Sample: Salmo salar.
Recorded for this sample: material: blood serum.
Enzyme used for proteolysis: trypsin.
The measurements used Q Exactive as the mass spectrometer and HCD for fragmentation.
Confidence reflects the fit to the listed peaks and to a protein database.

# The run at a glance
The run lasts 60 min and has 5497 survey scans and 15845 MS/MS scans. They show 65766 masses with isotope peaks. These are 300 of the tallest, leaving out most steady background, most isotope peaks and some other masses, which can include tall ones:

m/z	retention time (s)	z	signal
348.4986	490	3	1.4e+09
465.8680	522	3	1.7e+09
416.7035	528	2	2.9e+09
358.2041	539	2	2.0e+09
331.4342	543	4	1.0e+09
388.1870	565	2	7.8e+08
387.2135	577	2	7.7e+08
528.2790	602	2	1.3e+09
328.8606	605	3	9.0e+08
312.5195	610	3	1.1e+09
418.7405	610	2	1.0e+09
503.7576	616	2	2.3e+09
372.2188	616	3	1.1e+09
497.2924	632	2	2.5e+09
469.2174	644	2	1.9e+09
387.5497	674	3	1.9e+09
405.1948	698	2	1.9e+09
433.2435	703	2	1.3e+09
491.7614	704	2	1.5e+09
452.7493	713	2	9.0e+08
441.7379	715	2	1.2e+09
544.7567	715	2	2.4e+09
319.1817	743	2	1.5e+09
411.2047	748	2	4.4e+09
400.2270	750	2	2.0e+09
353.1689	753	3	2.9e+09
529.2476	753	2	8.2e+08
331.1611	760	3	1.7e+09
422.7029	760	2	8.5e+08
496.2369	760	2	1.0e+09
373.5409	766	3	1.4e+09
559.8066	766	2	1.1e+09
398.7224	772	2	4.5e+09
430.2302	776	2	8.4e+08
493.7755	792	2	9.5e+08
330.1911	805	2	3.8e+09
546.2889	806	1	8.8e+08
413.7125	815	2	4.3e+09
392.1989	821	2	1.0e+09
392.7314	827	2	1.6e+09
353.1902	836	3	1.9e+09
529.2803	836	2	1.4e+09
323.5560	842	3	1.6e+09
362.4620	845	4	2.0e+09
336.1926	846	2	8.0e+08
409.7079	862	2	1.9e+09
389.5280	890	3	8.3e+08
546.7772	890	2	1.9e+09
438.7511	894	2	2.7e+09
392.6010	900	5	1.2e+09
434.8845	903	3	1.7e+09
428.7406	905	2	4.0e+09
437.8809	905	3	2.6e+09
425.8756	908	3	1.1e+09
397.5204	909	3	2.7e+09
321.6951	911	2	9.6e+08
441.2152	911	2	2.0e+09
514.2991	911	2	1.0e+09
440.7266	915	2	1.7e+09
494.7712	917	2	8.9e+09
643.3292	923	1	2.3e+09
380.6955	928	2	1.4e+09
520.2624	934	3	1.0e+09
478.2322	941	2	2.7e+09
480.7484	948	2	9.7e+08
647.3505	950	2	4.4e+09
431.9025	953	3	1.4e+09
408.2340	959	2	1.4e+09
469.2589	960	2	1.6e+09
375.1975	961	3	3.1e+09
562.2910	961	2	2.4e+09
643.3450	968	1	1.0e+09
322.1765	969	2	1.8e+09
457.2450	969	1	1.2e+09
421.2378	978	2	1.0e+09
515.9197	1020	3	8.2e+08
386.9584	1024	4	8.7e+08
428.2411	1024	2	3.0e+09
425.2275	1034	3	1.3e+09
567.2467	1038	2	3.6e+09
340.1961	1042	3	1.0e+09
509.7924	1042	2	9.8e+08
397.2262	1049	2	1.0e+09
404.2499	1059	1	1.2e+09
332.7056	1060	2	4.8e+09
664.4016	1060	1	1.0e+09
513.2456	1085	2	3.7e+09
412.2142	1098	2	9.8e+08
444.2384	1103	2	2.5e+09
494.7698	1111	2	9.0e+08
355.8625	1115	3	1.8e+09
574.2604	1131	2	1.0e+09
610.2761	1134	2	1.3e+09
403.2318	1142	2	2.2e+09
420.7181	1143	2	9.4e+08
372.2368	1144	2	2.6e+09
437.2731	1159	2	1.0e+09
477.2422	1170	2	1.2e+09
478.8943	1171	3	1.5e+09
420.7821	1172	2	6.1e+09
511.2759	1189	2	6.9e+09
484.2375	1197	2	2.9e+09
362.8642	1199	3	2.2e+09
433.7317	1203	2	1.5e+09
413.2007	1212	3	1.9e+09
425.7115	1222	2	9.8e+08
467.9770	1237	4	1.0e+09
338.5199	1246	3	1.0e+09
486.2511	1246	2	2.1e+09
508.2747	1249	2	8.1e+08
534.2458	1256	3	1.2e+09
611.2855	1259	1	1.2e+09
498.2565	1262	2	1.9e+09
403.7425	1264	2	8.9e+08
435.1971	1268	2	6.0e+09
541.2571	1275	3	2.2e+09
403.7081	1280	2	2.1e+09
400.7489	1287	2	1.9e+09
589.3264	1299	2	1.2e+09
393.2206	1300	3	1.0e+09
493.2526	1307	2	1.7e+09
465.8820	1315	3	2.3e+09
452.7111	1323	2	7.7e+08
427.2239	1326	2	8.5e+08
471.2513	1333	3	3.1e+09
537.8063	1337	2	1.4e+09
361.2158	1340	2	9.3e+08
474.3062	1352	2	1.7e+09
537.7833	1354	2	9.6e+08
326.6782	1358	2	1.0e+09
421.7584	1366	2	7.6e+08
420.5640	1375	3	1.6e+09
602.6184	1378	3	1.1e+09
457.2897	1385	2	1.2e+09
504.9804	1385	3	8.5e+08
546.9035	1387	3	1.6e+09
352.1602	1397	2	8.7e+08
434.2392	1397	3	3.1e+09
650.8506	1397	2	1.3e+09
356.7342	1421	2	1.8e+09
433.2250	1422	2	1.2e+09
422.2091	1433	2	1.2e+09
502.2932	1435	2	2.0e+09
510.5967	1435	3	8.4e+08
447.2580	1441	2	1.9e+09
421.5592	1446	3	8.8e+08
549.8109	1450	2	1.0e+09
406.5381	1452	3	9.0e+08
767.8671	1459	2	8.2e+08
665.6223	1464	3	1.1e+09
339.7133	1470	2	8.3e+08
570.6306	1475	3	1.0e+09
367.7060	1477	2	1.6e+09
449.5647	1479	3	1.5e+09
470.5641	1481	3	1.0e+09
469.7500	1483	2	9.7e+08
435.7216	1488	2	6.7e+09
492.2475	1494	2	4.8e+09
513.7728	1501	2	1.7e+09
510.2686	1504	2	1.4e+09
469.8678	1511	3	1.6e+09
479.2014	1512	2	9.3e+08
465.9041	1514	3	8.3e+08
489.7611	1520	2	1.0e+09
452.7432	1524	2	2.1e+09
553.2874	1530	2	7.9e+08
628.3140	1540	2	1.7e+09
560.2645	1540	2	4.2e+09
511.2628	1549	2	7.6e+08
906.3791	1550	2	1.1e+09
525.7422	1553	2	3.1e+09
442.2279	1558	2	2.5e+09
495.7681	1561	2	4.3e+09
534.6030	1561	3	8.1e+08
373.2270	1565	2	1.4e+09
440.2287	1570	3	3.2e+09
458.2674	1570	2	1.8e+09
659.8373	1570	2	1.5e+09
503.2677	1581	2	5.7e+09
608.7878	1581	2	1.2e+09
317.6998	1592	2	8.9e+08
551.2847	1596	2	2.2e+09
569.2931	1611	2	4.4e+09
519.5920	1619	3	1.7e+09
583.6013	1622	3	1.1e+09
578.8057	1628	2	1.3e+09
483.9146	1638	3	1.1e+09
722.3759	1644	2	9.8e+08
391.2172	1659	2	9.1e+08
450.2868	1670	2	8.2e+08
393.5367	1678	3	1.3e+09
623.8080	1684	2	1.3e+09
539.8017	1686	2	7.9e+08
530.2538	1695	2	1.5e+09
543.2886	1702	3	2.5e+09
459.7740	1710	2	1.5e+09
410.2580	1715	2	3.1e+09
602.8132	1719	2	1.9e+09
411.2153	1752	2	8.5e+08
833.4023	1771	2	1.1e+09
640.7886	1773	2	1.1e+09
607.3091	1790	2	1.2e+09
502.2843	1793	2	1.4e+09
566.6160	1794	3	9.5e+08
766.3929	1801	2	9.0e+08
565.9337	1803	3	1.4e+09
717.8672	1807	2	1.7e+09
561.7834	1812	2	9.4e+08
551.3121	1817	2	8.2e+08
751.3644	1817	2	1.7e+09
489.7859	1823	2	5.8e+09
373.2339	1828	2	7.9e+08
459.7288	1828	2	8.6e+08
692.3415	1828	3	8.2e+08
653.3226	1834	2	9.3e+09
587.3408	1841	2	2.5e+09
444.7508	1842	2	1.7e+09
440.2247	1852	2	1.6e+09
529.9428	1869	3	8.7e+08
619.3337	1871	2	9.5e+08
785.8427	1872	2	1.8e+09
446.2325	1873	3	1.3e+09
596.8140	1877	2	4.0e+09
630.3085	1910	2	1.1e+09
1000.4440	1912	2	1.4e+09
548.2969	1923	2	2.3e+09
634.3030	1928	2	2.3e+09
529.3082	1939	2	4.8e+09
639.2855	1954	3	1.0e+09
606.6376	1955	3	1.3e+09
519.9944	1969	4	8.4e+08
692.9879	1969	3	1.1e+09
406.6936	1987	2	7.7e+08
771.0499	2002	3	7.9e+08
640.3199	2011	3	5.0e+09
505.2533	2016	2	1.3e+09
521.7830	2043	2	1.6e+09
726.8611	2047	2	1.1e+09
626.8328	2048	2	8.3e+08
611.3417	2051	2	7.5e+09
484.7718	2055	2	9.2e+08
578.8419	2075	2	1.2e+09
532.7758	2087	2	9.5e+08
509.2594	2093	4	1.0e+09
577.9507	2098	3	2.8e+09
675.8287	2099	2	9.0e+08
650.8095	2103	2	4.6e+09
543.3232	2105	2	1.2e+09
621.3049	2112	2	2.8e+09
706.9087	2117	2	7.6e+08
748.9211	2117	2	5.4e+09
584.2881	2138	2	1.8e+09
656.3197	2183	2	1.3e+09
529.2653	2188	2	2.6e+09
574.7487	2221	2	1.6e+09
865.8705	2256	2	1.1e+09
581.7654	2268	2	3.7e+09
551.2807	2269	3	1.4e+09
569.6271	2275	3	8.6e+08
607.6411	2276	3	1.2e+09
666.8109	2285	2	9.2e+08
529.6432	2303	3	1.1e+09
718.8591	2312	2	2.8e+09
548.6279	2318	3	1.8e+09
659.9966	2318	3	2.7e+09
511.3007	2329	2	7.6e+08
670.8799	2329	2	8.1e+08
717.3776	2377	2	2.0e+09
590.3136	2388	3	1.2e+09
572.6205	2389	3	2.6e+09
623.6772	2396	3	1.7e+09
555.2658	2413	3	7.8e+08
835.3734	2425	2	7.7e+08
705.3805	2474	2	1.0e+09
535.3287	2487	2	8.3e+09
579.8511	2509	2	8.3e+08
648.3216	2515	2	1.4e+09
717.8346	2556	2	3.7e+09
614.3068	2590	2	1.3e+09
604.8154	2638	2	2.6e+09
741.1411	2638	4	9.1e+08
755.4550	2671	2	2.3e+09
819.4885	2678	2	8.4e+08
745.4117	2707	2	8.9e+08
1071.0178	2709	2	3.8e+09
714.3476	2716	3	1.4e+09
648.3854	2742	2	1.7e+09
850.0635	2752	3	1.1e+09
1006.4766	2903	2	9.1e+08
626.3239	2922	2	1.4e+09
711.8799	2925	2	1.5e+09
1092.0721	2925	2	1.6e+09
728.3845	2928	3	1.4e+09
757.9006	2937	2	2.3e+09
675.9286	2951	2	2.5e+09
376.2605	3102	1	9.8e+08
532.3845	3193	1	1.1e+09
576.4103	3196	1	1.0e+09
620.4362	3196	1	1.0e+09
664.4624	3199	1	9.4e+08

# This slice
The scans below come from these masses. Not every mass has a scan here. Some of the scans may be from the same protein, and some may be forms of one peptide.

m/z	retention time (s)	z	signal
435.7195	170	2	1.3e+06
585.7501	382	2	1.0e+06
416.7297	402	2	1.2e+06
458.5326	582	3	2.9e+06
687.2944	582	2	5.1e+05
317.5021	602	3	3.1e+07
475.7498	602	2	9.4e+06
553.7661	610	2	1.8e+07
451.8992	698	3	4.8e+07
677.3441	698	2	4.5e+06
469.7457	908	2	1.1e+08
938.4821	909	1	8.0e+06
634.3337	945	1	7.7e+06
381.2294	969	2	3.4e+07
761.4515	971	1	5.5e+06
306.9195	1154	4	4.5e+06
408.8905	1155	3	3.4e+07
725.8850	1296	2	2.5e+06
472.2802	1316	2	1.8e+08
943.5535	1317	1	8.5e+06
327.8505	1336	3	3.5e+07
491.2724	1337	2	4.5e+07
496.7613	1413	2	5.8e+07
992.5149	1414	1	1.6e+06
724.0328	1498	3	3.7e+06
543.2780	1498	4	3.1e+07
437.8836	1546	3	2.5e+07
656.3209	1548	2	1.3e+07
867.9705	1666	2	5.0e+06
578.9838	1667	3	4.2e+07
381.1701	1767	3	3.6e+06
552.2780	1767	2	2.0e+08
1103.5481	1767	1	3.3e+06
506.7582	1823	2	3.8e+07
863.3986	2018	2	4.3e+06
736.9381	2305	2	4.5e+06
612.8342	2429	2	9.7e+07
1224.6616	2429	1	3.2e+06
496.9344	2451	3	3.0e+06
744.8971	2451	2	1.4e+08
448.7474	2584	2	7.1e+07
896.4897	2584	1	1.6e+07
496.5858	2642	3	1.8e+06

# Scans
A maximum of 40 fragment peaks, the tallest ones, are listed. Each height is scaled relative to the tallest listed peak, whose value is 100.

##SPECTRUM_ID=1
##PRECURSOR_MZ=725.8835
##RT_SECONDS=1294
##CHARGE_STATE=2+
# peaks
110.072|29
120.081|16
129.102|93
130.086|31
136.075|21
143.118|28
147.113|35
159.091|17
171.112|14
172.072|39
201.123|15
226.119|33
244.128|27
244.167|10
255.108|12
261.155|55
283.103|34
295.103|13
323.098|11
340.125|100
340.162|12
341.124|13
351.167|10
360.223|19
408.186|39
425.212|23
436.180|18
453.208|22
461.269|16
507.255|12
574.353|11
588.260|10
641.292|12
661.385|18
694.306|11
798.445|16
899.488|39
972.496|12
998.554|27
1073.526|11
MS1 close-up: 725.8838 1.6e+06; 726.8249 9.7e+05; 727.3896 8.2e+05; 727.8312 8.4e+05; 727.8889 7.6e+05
Ranking:
* NGQ[Ammonia-loss]GLVTHSLTVNK (more likely than not, 65%)
* N[Ammonia-loss]GQGLVTHSLTVNK (less likely, 5%)
Peaks accounted for (top candidate): imm(H) (110.072), y1-H2O (129.102), y1-NH3 (130.086), GL-CO internal (143.118), y1 (147.113), GL internal (171.112), b2 (172.072), VT internal (201.123), y2-NH3 (244.128), a3 (255.108), y2 (261.155), b3 (283.103), b4-NH3 (323.098), b4 (340.125), y3 (360.223), a5 (425.212), b5-NH3 (436.180), b5 (453.208), y4 (461.269), y5 (574.353), y6 (661.385), y7 (798.445), y8 (899.488), b10-H2O (972.496), y9 (998.554), b11-H2O (1073.526)

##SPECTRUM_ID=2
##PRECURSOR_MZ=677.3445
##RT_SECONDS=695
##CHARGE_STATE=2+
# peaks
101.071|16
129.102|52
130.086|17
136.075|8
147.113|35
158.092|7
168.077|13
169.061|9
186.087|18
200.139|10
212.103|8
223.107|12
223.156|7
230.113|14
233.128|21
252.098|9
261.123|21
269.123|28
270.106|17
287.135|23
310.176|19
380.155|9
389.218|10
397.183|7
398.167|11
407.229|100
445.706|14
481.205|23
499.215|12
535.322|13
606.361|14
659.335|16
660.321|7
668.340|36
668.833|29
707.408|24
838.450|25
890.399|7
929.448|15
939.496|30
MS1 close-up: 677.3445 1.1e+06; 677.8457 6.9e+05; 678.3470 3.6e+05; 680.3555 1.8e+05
Ranking:
* QGTQTMTAKPYK (almost certain, 99%)
Peaks accounted for: a1 (101.071), y1-H2O (129.102), y1-NH3 (130.086), imm(Y) (136.075), y1 (147.113), a2 (158.092), b2-H2O (168.077), b2-NH3 (169.061), b2 (186.087), AK internal (200.139), TQ-H2O internal (212.103), TQ internal (230.113), PY-CO internal (233.128), PY internal (261.123), b3-H2O (269.123), b3-NH3 (270.106), b3 (287.135), y2 (310.176), y3-H2O (389.218), b4-H2O (397.183), b4-NH3 (398.167), y3 (407.229), b5-NH3 (499.215), y4 (535.322), y5 (606.361), precursor-H2O++ (668.340), precursor-NH3++ (668.833), y6 (707.408), y7 (838.450), b9-H2O (929.448), y8 (939.496)

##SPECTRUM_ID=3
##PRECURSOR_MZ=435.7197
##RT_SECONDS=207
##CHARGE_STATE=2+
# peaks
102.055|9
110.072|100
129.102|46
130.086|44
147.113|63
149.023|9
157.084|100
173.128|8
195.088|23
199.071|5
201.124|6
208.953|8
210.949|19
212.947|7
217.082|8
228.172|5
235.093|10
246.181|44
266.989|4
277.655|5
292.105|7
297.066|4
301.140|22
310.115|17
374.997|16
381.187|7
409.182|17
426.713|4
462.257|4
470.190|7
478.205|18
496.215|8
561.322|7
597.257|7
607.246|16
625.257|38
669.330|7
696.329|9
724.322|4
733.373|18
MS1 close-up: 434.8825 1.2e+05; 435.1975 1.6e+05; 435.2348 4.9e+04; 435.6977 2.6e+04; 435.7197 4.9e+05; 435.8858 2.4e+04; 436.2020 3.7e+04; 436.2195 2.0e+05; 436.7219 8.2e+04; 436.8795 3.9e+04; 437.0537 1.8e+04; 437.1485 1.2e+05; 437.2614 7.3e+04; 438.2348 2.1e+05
Ranking:
* HGDVSEVK (almost certain, 99%)
Peaks accounted for: imm(E) (102.055), imm(H) (110.072), y1-H2O (129.102), y1-NH3 (130.086), y1 (147.113), b2 (195.088), SE-H2O internal (199.071), SE internal (217.082), y2-H2O (228.172), y2 (246.181), b3-H2O (292.105), b3 (310.115), a4 (381.187), b4 (409.182), precursor-H2O++ (426.713), y4 (462.257), b5-H2O (478.205), b5 (496.215), y5 (561.322), b6-H2O (607.246), b6 (625.257), a7 (696.329), b7 (724.322), y7 (733.373)

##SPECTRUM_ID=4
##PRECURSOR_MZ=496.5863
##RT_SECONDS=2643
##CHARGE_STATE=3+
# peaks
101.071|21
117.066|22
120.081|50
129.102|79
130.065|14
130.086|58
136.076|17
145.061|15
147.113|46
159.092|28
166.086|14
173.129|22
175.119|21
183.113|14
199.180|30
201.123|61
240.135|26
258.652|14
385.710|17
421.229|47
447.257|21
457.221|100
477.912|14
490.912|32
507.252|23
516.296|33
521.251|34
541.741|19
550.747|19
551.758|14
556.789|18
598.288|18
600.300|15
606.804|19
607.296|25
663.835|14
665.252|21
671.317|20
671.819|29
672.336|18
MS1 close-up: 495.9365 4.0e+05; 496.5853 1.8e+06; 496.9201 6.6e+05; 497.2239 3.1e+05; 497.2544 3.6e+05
Ranking: unassigned

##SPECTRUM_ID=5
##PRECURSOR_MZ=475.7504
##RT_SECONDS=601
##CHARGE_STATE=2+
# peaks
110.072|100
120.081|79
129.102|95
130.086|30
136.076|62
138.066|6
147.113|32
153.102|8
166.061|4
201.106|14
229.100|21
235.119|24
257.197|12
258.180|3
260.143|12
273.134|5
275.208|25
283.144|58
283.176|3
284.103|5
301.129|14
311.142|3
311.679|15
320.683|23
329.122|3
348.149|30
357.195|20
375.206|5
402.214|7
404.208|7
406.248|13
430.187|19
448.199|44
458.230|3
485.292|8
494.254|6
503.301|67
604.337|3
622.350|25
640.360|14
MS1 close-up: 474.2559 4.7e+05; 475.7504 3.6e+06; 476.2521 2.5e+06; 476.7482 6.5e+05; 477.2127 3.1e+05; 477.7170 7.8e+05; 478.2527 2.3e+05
Ranking:
* FYHPMKK (almost certain, 99%)
Peaks accounted for: imm(H) (110.072), imm(F) (120.081), y1-H2O (129.102), y1-NH3 (130.086), imm(Y) (136.076), y1 (147.113), PM-CO internal (201.106), PM internal (229.100), HP internal (235.119), y2-H2O (257.197), y2-NH3 (258.180), MK internal (260.143), YH-CO internal (273.134), y2 (275.208), a2 (283.144), YH internal (301.129), b2 (311.142), y5++ (320.683), PMK internal (357.195), y6++ (402.214), y3 (406.248), b3-H2O (430.187), b3 (448.199), y4-H2O (485.292), HPMK internal (494.254), y4 (503.301), y5 (640.360)

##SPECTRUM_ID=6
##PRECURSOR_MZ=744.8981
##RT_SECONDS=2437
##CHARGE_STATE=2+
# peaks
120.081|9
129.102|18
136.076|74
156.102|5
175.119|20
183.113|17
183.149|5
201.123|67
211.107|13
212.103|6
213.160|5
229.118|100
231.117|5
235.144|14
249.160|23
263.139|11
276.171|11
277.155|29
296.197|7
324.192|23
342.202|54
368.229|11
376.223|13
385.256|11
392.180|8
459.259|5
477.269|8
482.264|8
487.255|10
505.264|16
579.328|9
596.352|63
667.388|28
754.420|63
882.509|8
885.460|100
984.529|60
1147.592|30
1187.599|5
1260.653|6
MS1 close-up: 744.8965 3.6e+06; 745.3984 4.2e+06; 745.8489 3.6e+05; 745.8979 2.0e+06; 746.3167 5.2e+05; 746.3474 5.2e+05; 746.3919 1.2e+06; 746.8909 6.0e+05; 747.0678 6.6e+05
Ranking:
* EVLYVMSAPNPLR (almost certain, 99%)
Peaks accounted for: imm(Y) (136.076), y1 (175.119), a2 (201.123), b2-H2O (211.107), PN internal (212.103), VL internal (213.160), b2 (229.118), VM internal (231.117), YV-CO internal (235.144), LY-CO internal (249.160), YV internal (263.139), LY internal (277.155), b3-H2O (324.192), b3 (342.202), y3-NH3 (368.229), VLY internal (376.223), y3 (385.256), a4 (477.269), b4-H2O (487.255), b4 (505.264), y5-NH3 (579.328), y5 (596.352), y6 (667.388), y7 (754.420), y8 (885.460), y9 (984.529), y10 (1147.592)

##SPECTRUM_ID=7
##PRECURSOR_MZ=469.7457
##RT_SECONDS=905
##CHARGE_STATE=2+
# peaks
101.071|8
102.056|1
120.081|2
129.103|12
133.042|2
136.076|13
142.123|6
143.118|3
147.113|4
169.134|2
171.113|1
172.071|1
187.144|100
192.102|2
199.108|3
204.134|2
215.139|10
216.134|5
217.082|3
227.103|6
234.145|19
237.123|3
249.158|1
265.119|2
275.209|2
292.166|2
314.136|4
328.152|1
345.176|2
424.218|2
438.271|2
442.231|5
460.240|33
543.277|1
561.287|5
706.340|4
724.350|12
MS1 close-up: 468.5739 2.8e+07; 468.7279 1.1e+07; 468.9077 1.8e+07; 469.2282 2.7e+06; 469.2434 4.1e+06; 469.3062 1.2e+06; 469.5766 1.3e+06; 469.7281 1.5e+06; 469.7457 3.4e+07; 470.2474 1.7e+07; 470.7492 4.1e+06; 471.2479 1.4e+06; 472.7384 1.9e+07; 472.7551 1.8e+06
Ranking:
* TIYTPESK (almost certain, 99%)
Peaks accounted for: imm(E) (102.056), y1-H2O (129.103), imm(Y) (136.076), y1 (147.113), TP-CO internal (171.113), a2 (187.144), TP internal (199.108), b2 (215.139), y2-H2O (216.134), ES internal (217.082), PE internal (227.103), y2 (234.145), YT-CO internal (237.123), YT internal (265.119), PES internal (314.136), TPE internal (328.152), y3-H2O (345.176), y4-H2O (442.231), y4 (460.240), y5-H2O (543.277), y5 (561.287), y6-H2O (706.340), y6 (724.350)

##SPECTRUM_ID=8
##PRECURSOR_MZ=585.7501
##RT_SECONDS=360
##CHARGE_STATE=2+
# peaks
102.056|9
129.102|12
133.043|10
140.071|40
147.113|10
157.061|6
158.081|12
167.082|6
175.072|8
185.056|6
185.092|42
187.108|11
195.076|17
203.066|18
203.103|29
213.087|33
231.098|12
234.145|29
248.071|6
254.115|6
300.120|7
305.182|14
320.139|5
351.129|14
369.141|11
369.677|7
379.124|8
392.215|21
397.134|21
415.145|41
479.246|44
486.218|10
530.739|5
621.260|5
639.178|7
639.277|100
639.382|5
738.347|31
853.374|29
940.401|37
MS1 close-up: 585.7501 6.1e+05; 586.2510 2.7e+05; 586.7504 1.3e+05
Ranking:
* ETSDVC[Carbamidomethyl]SSASK (almost certain, 99%)
Peaks accounted for: a1 (102.056), y1-H2O (129.102), imm(C(cam)) (133.043), y1 (147.113), SS-H2O internal (157.061), SS internal (175.072), SD-H2O internal (185.056), SD internal (203.066), a2 (203.103), b2-H2O (213.087), b2 (231.098), y2 (234.145), C[Carbamidomethyl]S internal (248.071), b3-H2O (300.120), y3 (305.182), y6++ (320.139), y7++ (369.677), y4 (392.215), b4-H2O (415.145), y5 (479.246), y6 (639.277), y7 (738.347), y8 (853.374), y9 (940.401)

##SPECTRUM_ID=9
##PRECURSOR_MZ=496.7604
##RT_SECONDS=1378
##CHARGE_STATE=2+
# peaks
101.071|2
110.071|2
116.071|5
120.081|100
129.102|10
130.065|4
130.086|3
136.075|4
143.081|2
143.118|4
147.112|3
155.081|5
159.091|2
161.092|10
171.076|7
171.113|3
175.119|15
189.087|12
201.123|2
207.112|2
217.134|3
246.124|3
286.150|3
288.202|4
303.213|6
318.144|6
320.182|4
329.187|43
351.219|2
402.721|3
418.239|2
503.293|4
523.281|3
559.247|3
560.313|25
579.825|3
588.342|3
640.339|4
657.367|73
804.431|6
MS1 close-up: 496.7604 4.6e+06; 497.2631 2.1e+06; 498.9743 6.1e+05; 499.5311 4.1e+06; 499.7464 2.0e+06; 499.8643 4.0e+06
Ranking:
* TSFPGSLQR (almost certain, 99%)
Peaks accounted for: imm(Q) (101.071), imm(F) (120.081), PG internal (155.081), a2 (161.092), b2-H2O (171.076), y1 (175.119), b2 (189.087), SL internal (201.123), y2-NH3 (286.150), b3-H2O (318.144), y6-H2O++ (320.182), y6++ (329.187), y7++ (402.721), y4 (503.293), b6-H2O (559.247), y5 (560.313), y6-NH3 (640.339), y6 (657.367), y7 (804.431)

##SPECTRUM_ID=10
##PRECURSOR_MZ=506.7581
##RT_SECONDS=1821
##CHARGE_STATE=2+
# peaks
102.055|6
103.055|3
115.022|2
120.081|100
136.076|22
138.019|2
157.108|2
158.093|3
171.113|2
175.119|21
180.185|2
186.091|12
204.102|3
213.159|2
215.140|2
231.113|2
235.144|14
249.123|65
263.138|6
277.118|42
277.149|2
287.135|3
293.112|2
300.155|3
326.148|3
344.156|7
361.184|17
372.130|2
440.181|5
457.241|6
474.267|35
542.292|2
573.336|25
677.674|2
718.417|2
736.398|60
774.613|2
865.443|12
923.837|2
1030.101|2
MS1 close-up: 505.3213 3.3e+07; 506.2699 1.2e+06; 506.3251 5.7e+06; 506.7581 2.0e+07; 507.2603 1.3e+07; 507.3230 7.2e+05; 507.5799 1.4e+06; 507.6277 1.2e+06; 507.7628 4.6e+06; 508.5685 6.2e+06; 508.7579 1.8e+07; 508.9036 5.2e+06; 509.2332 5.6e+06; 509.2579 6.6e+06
Ranking:
* FEYVLGER (almost certain, 99%)
Peaks accounted for: imm(E) (102.055), imm(F) (120.081), imm(Y) (136.076), y1-H2O (157.108), y1-NH3 (158.093), LG internal (171.113), y1 (175.119), VL internal (213.159), YV-CO internal (235.144), a2 (249.123), YV internal (263.138), b2 (277.118), y2-NH3 (287.135), EY internal (293.112), LGE internal (300.155), y3-NH3 (344.156), y3 (361.184), b3 (440.181), y4-NH3 (457.241), y4 (474.267), y5 (573.336), y6 (736.398), y7 (865.443)

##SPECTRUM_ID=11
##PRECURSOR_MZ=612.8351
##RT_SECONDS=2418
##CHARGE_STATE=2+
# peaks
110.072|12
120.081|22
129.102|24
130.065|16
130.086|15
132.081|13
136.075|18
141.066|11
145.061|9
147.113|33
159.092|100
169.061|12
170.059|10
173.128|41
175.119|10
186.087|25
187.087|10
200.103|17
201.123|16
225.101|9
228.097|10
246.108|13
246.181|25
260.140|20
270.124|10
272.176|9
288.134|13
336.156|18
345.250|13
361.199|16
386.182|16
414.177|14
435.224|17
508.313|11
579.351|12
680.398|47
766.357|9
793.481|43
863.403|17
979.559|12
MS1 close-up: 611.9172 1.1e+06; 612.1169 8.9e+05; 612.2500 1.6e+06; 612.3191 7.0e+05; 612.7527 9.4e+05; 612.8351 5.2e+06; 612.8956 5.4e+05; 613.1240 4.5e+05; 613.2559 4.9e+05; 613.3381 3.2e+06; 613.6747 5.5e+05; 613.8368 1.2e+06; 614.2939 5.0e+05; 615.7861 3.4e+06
Ranking:
* SGTWLTAYVVK (almost certain, 99%)
Peaks accounted for: y1-H2O (129.102), y1-NH3 (130.086), imm(Y) (136.075), b2 (145.061), y1 (147.113), imm(W) (159.092), b3-H2O (228.097), b3 (246.108), y2 (246.181), TW-CO internal (260.140), TW-H2O internal (270.124), TW internal (288.134), TAY internal (336.156), y3 (345.250), b4-H2O (414.177), TAYV internal (435.224), y4 (508.313), y5 (579.351), y6 (680.398), y7 (793.481), y8 (979.559)

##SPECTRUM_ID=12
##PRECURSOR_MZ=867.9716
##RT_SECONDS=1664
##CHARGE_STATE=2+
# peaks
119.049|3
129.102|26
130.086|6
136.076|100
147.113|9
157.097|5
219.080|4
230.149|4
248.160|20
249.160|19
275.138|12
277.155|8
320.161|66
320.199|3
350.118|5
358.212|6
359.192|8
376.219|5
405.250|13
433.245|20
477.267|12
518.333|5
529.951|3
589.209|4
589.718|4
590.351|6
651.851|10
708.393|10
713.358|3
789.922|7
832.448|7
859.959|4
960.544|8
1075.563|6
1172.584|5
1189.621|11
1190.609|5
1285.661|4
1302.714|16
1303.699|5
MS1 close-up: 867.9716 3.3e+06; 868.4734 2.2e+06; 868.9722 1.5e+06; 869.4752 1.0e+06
Ranking:
* GVYILNDKNQLTQTK (almost certain, 99%)
Peaks accounted for: a2 (129.102), y1-NH3 (130.086), imm(Y) (136.076), y1 (147.113), b2 (157.097), y2-H2O (230.149), y2 (248.160), YI-CO internal (249.160), YI internal (277.155), b3 (320.161), y3-H2O (358.212), y3-NH3 (359.192), y3 (376.219), a4 (405.250), b4 (433.245), y4 (477.267), y5 (590.351), y11++ (651.851), y12++ (708.393), y13++ (789.922), y7 (832.448), y8 (960.544), y9 (1075.563), y10-NH3 (1172.584), y10 (1189.621), y11-NH3 (1285.661), y11 (1302.714)

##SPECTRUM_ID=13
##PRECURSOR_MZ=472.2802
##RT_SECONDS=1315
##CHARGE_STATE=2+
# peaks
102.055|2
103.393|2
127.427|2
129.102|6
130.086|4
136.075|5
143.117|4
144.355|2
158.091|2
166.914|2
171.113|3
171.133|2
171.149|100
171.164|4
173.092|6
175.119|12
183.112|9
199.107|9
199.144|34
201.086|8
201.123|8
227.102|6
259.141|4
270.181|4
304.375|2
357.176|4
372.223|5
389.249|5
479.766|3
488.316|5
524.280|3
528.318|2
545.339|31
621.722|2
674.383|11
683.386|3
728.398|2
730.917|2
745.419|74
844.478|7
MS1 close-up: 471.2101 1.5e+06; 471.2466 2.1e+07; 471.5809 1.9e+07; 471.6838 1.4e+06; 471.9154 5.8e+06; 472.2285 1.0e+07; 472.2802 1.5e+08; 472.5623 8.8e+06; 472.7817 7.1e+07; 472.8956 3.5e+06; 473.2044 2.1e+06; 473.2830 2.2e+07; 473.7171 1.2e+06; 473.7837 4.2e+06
Ranking:
* VVAEGVLTR (almost certain, 99%)
Peaks accounted for: imm(E) (102.055), VA-CO internal (143.117), y1-NH3 (158.091), VA internal (171.113), a2 (171.149), AE-CO internal (173.092), y1 (175.119), b2 (199.144), AE internal (201.086), y2-NH3 (259.141), b3 (270.181), VAEG internal (357.176), y3-NH3 (372.223), y3 (389.249), y4 (488.316), y5-NH3 (528.318), y5 (545.339), y6 (674.383), y7-NH3 (728.398), y7 (745.419)

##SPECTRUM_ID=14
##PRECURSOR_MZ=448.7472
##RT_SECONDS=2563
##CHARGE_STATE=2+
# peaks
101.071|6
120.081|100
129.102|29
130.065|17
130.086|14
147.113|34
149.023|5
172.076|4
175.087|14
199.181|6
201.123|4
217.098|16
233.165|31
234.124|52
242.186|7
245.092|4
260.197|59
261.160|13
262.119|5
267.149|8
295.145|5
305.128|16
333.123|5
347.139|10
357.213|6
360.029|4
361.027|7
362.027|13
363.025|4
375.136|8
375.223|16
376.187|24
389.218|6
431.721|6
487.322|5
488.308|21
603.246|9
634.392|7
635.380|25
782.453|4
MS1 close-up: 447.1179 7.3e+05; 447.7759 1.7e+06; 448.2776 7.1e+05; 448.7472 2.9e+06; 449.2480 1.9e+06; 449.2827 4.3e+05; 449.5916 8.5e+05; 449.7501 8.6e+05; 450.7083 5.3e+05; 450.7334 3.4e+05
Ranking:
* NFFLDLK (almost certain, 99%)
Peaks accounted for: imm(F) (120.081), y1-H2O (129.102), y1-NH3 (130.086), y1 (147.113), FL-CO internal (233.165), a2 (234.124), y2-H2O (242.186), b2-NH3 (245.092), y2 (260.197), FL internal (261.160), b2 (262.119), FF-CO internal (267.149), FF internal (295.145), y3-H2O (357.213), y3 (375.223), FLD internal (376.187), y4 (488.308), y5 (635.380)

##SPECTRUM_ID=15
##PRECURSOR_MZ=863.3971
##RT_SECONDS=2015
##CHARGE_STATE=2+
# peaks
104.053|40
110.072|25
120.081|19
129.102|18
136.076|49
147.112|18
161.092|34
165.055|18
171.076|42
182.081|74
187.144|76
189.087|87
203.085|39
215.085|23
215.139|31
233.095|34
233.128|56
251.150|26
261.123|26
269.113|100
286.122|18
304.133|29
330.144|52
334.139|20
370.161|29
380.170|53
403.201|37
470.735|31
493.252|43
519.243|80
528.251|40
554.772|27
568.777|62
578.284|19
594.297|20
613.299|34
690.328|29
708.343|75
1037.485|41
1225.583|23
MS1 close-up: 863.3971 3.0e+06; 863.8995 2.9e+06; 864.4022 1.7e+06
Ranking:
* NQHLTNPYSVAMTSY (almost certain, 99%)
Peaks accounted for: imm(M) (104.053), imm(H) (110.072), imm(Y) (136.076), TS-CO internal (161.092), TS-H2O internal (171.076), y1 (182.081), LT-CO internal (187.144), TS internal (189.087), AM internal (203.085), MT-H2O internal (215.085), LT internal (215.139), MT internal (233.095), PY-CO internal (233.128), HL internal (251.150), PY internal (261.123), y2 (269.113), AMT-H2O internal (286.122), AMT internal (304.133), y3 (370.161), b3 (380.170), b7++ (403.201), b4 (493.252), b9-H2O++ (519.243), b9++ (528.251), b10-H2O++ (568.777), b5 (594.297), b11++ (613.299), b6-H2O (690.328), b6 (708.343), b9-H2O (1037.485)

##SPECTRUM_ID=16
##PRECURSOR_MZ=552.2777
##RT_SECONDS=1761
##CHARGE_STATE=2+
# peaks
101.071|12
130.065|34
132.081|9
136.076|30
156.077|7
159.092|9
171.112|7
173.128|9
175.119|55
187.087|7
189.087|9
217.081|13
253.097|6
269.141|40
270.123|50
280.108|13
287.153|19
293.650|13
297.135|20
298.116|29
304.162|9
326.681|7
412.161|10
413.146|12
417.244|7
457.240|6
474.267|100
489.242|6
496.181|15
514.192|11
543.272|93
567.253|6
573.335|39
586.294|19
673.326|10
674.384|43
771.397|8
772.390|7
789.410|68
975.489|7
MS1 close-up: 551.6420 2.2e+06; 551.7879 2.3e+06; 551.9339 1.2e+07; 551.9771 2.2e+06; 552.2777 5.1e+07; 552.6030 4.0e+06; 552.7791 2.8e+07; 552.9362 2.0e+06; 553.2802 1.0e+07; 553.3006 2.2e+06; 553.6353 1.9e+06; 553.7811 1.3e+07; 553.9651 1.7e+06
Ranking:
* QWDTVGLER (almost certain, 99%)
Peaks accounted for: a1 (101.071), imm(W) (159.092), GL internal (171.112), y1 (175.119), DT-CO internal (189.087), DT internal (217.081), a2 (287.153), b2-H2O (297.135), b2-NH3 (298.116), y2 (304.162), b3-H2O (412.161), b3-NH3 (413.146), y3 (417.244), y4-NH3 (457.240), y4 (474.267), b4-NH3 (514.192), precursor-H2O++ (543.272), y5 (573.335), y6 (674.384), y7-H2O (771.397), y7-NH3 (772.390), y7 (789.410), y8 (975.489)

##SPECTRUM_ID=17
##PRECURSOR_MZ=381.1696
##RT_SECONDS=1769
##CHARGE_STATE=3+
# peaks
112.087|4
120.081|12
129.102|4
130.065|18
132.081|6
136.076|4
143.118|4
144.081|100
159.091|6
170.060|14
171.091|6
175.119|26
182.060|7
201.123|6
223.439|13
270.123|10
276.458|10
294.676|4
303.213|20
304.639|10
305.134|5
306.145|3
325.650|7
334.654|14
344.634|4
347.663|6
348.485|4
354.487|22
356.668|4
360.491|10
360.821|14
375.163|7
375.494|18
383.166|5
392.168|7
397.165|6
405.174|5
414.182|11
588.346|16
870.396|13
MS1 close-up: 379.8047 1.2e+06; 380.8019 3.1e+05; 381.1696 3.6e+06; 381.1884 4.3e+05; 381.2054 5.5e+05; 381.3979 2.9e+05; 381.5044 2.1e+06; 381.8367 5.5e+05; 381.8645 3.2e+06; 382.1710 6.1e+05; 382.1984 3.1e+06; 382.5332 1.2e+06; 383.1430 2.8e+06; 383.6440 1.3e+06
Ranking:
* QWDTVGLER with a calcium ion in place of two protons (+37.947 Da); the site is not settled (highly likely, 90%)
Peaks accounted for: imm(R-NH3) (112.087), imm(W) (159.091), y1 (175.119), y7+++ (276.458), y5++ (306.145), y6-H2O++ (347.663), y6++ (356.668), precursor-H2O+++ (375.163), precursor-NH3+++ (375.494), y7-H2O++ (405.174), y7++ (414.182)

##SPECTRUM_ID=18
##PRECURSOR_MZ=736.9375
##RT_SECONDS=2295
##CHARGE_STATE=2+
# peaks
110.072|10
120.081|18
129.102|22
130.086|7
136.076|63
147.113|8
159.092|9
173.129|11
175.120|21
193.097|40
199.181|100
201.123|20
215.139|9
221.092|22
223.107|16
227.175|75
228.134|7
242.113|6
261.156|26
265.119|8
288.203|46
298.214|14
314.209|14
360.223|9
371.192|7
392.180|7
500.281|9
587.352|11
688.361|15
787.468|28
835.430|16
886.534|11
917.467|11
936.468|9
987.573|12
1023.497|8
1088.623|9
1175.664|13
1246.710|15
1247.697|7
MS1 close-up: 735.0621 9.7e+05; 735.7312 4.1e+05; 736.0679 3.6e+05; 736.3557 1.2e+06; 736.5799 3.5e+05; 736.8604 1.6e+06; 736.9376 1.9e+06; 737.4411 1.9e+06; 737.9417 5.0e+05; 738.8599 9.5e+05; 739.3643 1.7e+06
Ranking:
* LLASTTVSLNLVNK (almost certain, 99%)
Peaks accounted for: y1-H2O (129.102), y1-NH3 (130.086), y1 (147.113), TV-CO internal (173.129), a2 (199.181), TV internal (201.123), b2 (227.175), LN internal (228.134), y2 (261.156), b3 (298.214), y3 (360.223), b6 (587.352), y7 (787.468), b9 (886.534), y9 (987.573), y10 (1088.623), y11 (1175.664), y12 (1246.710)

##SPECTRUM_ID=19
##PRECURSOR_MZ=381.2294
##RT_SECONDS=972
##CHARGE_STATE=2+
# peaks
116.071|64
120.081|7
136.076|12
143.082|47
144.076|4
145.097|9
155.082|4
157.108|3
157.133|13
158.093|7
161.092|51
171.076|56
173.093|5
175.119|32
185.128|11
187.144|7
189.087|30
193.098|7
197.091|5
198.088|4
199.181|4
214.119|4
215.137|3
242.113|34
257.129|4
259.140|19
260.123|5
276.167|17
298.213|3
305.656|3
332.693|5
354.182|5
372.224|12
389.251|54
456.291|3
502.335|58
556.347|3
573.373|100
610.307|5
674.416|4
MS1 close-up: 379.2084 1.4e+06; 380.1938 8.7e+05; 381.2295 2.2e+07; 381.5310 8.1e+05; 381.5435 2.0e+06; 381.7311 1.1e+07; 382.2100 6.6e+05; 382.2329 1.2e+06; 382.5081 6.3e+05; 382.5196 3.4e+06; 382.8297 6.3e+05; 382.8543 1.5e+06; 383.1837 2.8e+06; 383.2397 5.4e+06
Ranking:
* STALLTR (almost certain, 99%)
Peaks accounted for: TA-CO internal (145.097), TA-H2O internal (155.082), y1-H2O (157.108), AL-CO internal (157.133), y1-NH3 (158.093), a2 (161.092), b2-H2O (171.076), TA internal (173.093), y1 (175.119), AL internal (185.128), LT-CO internal (187.144), b2 (189.087), LT internal (215.137), b3-H2O (242.113), y2-NH3 (259.140), b3 (260.123), y2 (276.167), ALL internal (298.213), precursor-H2O++ (372.224), y3 (389.251), y4 (502.335), y5-NH3 (556.347), y5 (573.373), y6 (674.416)

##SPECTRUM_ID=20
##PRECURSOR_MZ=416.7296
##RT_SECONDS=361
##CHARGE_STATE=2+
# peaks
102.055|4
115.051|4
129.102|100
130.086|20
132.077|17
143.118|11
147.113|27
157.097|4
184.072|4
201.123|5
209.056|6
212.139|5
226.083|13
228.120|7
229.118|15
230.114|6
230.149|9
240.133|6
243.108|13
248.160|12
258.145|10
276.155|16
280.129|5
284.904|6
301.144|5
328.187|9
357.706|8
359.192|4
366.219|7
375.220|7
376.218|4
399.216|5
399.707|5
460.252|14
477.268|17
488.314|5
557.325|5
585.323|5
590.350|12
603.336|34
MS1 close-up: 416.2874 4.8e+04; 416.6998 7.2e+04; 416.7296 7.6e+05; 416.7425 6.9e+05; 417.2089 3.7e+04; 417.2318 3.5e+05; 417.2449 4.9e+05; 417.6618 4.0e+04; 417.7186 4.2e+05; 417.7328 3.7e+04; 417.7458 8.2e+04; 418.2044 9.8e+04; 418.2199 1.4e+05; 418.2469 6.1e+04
Compared with scan 12, this peptide measures about 902.48 Da lighter. The peaks in common include scan 12's y1, y2, y3, y4 and y5.
Ranking:
* NQLTQTK (almost certain, 99%)
Peaks accounted for: y1-H2O (129.102), y1-NH3 (130.086), y1 (147.113), b2-NH3 (226.083), y2-H2O (230.149), b2 (243.108), y2 (248.160), y3-NH3 (359.192), y3 (376.218), y4 (477.268), y5 (590.350)

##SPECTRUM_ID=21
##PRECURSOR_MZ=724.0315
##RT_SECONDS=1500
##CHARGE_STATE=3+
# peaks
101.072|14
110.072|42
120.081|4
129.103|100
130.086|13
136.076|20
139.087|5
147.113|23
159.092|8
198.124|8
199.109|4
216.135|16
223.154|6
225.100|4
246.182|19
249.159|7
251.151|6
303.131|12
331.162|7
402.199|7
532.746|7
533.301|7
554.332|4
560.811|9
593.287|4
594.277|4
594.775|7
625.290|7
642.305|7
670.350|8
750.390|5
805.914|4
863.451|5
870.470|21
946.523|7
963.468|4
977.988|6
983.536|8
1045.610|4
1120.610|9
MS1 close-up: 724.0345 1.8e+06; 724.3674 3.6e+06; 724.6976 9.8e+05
Ranking:
* SKDNSQNYIHISIHSAEVK (almost certain, 99%)
Peaks accounted for: imm(Q) (101.072), imm(H) (110.072), y1-H2O (129.103), y1-NH3 (130.086), imm(Y) (136.076), y1 (147.113), b2-H2O (198.124), b2-NH3 (199.109), b2 (216.135), IH-CO internal (223.154), HS internal (225.100), y2 (246.182), IH internal (251.151), b3 (331.162), y10++ (560.811), b10++ (594.277), b11-NH3++ (642.305), y6 (670.350), y15++ (863.451), y8 (870.470), y17++ (977.988), y10 (1120.610)

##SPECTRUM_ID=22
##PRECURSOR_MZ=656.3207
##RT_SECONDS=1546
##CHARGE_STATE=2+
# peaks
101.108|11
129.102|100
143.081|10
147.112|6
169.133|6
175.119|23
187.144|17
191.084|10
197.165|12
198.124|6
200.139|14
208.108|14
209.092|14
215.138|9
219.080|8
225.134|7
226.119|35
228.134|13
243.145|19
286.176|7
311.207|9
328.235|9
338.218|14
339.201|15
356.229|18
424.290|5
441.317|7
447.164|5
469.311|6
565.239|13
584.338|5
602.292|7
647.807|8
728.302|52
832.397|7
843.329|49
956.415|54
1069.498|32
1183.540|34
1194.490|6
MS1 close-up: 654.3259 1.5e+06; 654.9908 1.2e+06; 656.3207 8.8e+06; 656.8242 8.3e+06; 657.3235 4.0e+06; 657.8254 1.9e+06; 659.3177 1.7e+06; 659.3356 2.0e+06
Ranking:
* KNILDYTC[Carbamidomethyl]ER (almost certain, 99%)
Peaks accounted for: a1 (101.108), y1 (175.119), NI-CO internal (200.139), b2-H2O (225.134), b2-NH3 (226.119), NI internal (228.134), b2 (243.145), a3 (328.235), b3-H2O (338.218), b3-NH3 (339.201), b3 (356.229), a4 (441.317), y3-NH3 (447.164), b4 (469.311), y4 (565.239), b5 (584.338), precursor-NH3++ (647.807), y5 (728.302), y6 (843.329), y7 (956.415), y8 (1069.498), y9 (1183.540)

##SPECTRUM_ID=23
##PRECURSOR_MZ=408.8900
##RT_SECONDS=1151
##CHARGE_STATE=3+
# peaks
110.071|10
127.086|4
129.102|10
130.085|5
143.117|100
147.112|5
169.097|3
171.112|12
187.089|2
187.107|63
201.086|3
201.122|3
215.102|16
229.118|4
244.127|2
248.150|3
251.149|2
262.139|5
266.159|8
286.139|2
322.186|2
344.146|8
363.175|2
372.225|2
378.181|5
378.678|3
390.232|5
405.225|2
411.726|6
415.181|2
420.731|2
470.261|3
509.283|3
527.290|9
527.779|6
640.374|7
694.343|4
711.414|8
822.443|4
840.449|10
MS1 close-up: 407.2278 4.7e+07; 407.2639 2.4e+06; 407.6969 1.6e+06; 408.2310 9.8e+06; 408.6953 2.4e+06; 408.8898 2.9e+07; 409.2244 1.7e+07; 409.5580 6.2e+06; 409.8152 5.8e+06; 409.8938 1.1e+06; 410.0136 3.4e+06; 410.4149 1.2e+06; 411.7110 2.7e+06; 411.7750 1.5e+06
Ranking:
* GIDVEALHKDK (almost certain, 99%)
Peaks accounted for: imm(H) (110.071), y1-H2O (129.102), y1-NH3 (130.085), a2 (143.117), y1 (147.112), b2 (171.112), y3-NH3++ (187.107), EA internal (201.086), ID-CO internal (201.122), DV internal (215.102), ID internal (229.118), y2-H2O (244.127), LH internal (251.149), y2 (262.139), HK internal (266.159), b3 (286.139), ALH internal (322.186), DVE internal (344.146), y3-H2O (372.225), y3 (390.232), y7-H2O++ (411.726), DVEA internal (415.181), y7++ (420.731), y8++ (470.261), y4-H2O (509.283), y4 (527.290), y9++ (527.779), y5 (640.374), y6 (711.414), y7-H2O (822.443), y7 (840.449)

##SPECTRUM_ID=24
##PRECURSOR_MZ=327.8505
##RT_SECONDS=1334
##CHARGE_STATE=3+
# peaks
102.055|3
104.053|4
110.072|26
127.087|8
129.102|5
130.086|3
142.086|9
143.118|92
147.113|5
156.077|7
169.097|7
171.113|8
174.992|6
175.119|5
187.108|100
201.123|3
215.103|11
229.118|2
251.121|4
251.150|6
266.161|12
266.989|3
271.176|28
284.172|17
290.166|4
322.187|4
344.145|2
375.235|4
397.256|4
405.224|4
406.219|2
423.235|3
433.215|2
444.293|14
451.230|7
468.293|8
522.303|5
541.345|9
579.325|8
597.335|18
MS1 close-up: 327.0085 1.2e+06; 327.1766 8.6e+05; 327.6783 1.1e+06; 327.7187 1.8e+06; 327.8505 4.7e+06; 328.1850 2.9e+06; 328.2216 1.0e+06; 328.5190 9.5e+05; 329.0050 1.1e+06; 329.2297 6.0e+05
Against scan 23, the neutral mass is about 243.12 Da lighter. The peaks in common include that scan's b2 and y1. Shifted by that mass, divided by the ion's charge: scan 23's y4 to 284.172 (y2 here), y5 to 397.256 (y3 here), y6 to 468.293 (y4 here), y7 to 597.335 (y5 here), y9++ to 406.219 (y7++ here).
Ranking:
* GIDVEALHK (almost certain, 99%)
Peaks accounted for: imm(E) (102.055), imm(H) (110.072), y1-H2O (129.102), y1-NH3 (130.086), a2 (143.118), y1 (147.113), b2 (171.113), DV-CO internal (187.108), ID-CO internal (201.123), DV internal (215.103), ID internal (229.118), LH internal (251.150), y2-H2O (266.161), y2 (284.172), y5-H2O++ (290.166), ALH internal (322.187), DVE internal (344.145), y3 (397.256), y7++ (406.219), EALH internal (451.230), y4 (468.293), y5-H2O (579.325), y5 (597.335)

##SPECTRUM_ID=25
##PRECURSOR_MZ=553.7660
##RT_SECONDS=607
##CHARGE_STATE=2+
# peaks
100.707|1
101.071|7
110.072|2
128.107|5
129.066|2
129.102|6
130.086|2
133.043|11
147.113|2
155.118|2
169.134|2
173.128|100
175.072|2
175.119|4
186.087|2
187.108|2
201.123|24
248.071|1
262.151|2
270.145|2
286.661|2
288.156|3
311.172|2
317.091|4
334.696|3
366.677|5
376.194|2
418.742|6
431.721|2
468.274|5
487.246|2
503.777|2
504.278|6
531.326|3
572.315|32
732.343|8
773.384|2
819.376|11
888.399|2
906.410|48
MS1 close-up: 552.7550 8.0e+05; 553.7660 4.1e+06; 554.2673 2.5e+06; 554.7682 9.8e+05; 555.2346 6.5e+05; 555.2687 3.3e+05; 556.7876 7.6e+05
Ranking:
* TVSSC[Carbamidomethyl]PVNSR (almost certain, 99%)
Peaks accounted for: imm(C(cam)) (133.043), a2 (173.128), SS internal (175.072), y1 (175.119), VS internal (187.108), b2 (201.123), SC[Carbamidomethyl] internal (248.071), y2 (262.151), b3-H2O (270.145), y5++ (286.661), b3 (288.156), PVN internal (311.172), y6++ (366.677), y3 (376.194), y5 (572.315), y6 (732.343), y7 (819.376), y8-H2O (888.399), y8 (906.410)

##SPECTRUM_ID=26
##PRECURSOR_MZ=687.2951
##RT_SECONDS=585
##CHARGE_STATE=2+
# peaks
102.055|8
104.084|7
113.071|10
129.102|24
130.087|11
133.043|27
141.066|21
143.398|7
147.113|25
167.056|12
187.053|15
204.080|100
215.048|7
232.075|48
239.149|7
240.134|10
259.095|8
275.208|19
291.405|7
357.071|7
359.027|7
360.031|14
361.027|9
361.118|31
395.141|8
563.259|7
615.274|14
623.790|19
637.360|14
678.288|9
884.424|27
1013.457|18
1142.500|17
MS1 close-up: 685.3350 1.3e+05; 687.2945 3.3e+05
Ranking:
* C[Carbamidomethyl]AEESC[Carbamidomethyl]SFQKK (almost certain, 99%)
Peaks accounted for: imm(E) (102.055), y1-H2O (129.102), y1-NH3 (130.087), a1 (133.043), y1 (147.113), a2 (204.080), b2 (232.075), y2 (275.208), b3 (361.118), y5 (637.360), precursor-H2O++ (678.288), y7 (884.424), y8 (1013.457), y9 (1142.500)

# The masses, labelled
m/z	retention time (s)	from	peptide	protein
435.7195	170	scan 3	HGDVSEVK	Complement C3 isoform X1 (A0A1S3L7F1)
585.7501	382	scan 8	ETSDVC[Carbamidomethyl]SSASK	Complement C3 isoform X1 (A0A1S3L7F1)
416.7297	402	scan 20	NQLTQTK	Complement C3 isoform X1 (A0A1S3L7F1)
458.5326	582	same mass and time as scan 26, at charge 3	C[Carbamidomethyl]AEESC[Carbamidomethyl]SFQKK	Complement C3 isoform X1 (A0A1S3L7F1)
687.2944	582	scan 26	C[Carbamidomethyl]AEESC[Carbamidomethyl]SFQKK	Complement C3 isoform X1 (A0A1S3L7F1)
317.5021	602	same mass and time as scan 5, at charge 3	FYHPMKK	Complement C3 isoform X1 (A0A1S3L7F1)
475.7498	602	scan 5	FYHPMKK	Complement C3 isoform X1 (A0A1S3L7F1)
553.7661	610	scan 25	TVSSC[Carbamidomethyl]PVNSR	Complement C3 isoform X1 (A0A1S3L7F1)
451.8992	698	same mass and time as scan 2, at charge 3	QGTQTMTAKPYK	Complement C3 isoform X1 (A0A1S3L7F1)
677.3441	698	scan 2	QGTQTMTAKPYK	Complement C3 isoform X1 (A0A1S3L7F1)
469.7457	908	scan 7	TIYTPESK	Complement C3 isoform X1 (A0A1S3L7F1)
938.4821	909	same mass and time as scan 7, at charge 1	TIYTPESK	Complement C3 isoform X1 (A0A1S3L7F1)
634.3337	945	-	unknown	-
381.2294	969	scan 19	STALLTR	Complement C3 isoform X1 (A0A1S3L7F1)
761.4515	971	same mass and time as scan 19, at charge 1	STALLTR	Complement C3 isoform X1 (A0A1S3L7F1)
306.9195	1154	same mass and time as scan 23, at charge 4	GIDVEALHKDK	Complement C3 isoform X1 (A0A1S3L7F1)
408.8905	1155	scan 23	GIDVEALHKDK	Complement C3 isoform X1 (A0A1S3L7F1)
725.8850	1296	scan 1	NGQ[Ammonia-loss]GLVTHSLTVNK (uncertain)	Complement C3 isoform X1 (A0A1S3L7F1), if the peptide is right
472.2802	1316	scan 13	VVAEGVLTR	Complement C3 isoform X1 (A0A1S3L7F1)
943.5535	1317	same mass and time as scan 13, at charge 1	VVAEGVLTR	Complement C3 isoform X1 (A0A1S3L7F1)
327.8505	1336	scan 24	GIDVEALHK	Complement C3 isoform X1 (A0A1S3L7F1)
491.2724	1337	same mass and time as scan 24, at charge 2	GIDVEALHK	Complement C3 isoform X1 (A0A1S3L7F1)
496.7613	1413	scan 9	TSFPGSLQR	Complement C3 isoform X1 (A0A1S3L7F1)
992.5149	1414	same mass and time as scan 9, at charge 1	TSFPGSLQR	Complement C3 isoform X1 (A0A1S3L7F1)
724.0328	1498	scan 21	SKDNSQNYIHISIHSAEVK	Complement C3 isoform X1 (A0A1S3L7F1)
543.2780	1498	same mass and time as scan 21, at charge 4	SKDNSQNYIHISIHSAEVK	Complement C3 isoform X1 (A0A1S3L7F1)
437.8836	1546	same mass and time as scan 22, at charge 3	KNILDYTC[Carbamidomethyl]ER	Complement C3 isoform X1 (A0A1S3L7F1)
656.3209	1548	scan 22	KNILDYTC[Carbamidomethyl]ER	Complement C3 isoform X1 (A0A1S3L7F1)
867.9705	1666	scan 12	GVYILNDKNQLTQTK	Complement C3 isoform X1 (A0A1S3L7F1)
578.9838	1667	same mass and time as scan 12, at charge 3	GVYILNDKNQLTQTK	Complement C3 isoform X1 (A0A1S3L7F1)
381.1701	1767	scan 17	QWDTVGLER, carrying a calcium ion in place of two protons (+37.947 Da) at an undetermined site	Complement C3 isoform X1 (A0A1S3L7F1)
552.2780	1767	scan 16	QWDTVGLER	Complement C3 isoform X1 (A0A1S3L7F1)
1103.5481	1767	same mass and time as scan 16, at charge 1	QWDTVGLER	Complement C3 isoform X1 (A0A1S3L7F1)
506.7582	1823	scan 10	FEYVLGER	Complement C3 isoform X1 (A0A1S3L7F1)
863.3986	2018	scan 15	NQHLTNPYSVAMTSY	Complement C3 isoform X1 (A0A1S3L7F1)
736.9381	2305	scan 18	LLASTTVSLNLVNK	Complement C3 isoform X1 (A0A1S3L7F1)
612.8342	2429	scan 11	SGTWLTAYVVK	Complement C3 isoform X1 (A0A1S3L7F1)
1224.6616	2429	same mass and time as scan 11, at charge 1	SGTWLTAYVVK	Complement C3 isoform X1 (A0A1S3L7F1)
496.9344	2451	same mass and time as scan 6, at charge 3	EVLYVMSAPNPLR	Complement C3 isoform X1 (A0A1S3L7F1)
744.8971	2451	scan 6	EVLYVMSAPNPLR	Complement C3 isoform X1 (A0A1S3L7F1)
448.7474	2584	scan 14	NFFLDLK	Complement C3 isoform X1 (A0A1S3L7F1)
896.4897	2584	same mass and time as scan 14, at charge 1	NFFLDLK	Complement C3 isoform X1 (A0A1S3L7F1)
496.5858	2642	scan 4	unknown	-

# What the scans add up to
- Scans 2, 3, 5, 6, 7, 8, 9, 10, 11, 12, 13, 14, 15, 16, 17, 18, 19, 20, 21, 22, 23, 24, 25 and 26: 23 peptides of Complement C3 isoform X1 (LOC106564830, A0A1S3L7F1). These scans cover residues 23-35, 69-82, 139-146, 281-289, 383-393, 434-464, 594-608, 651-660, 692-701, 821-827, 860-870, 923-931, 1023-1031, 1064-1074, 1171-1185, 1303-1309, 1480-1486, 1501-1519 and 1606-1613 of its 1652 residues. Scan 1 may belong here too.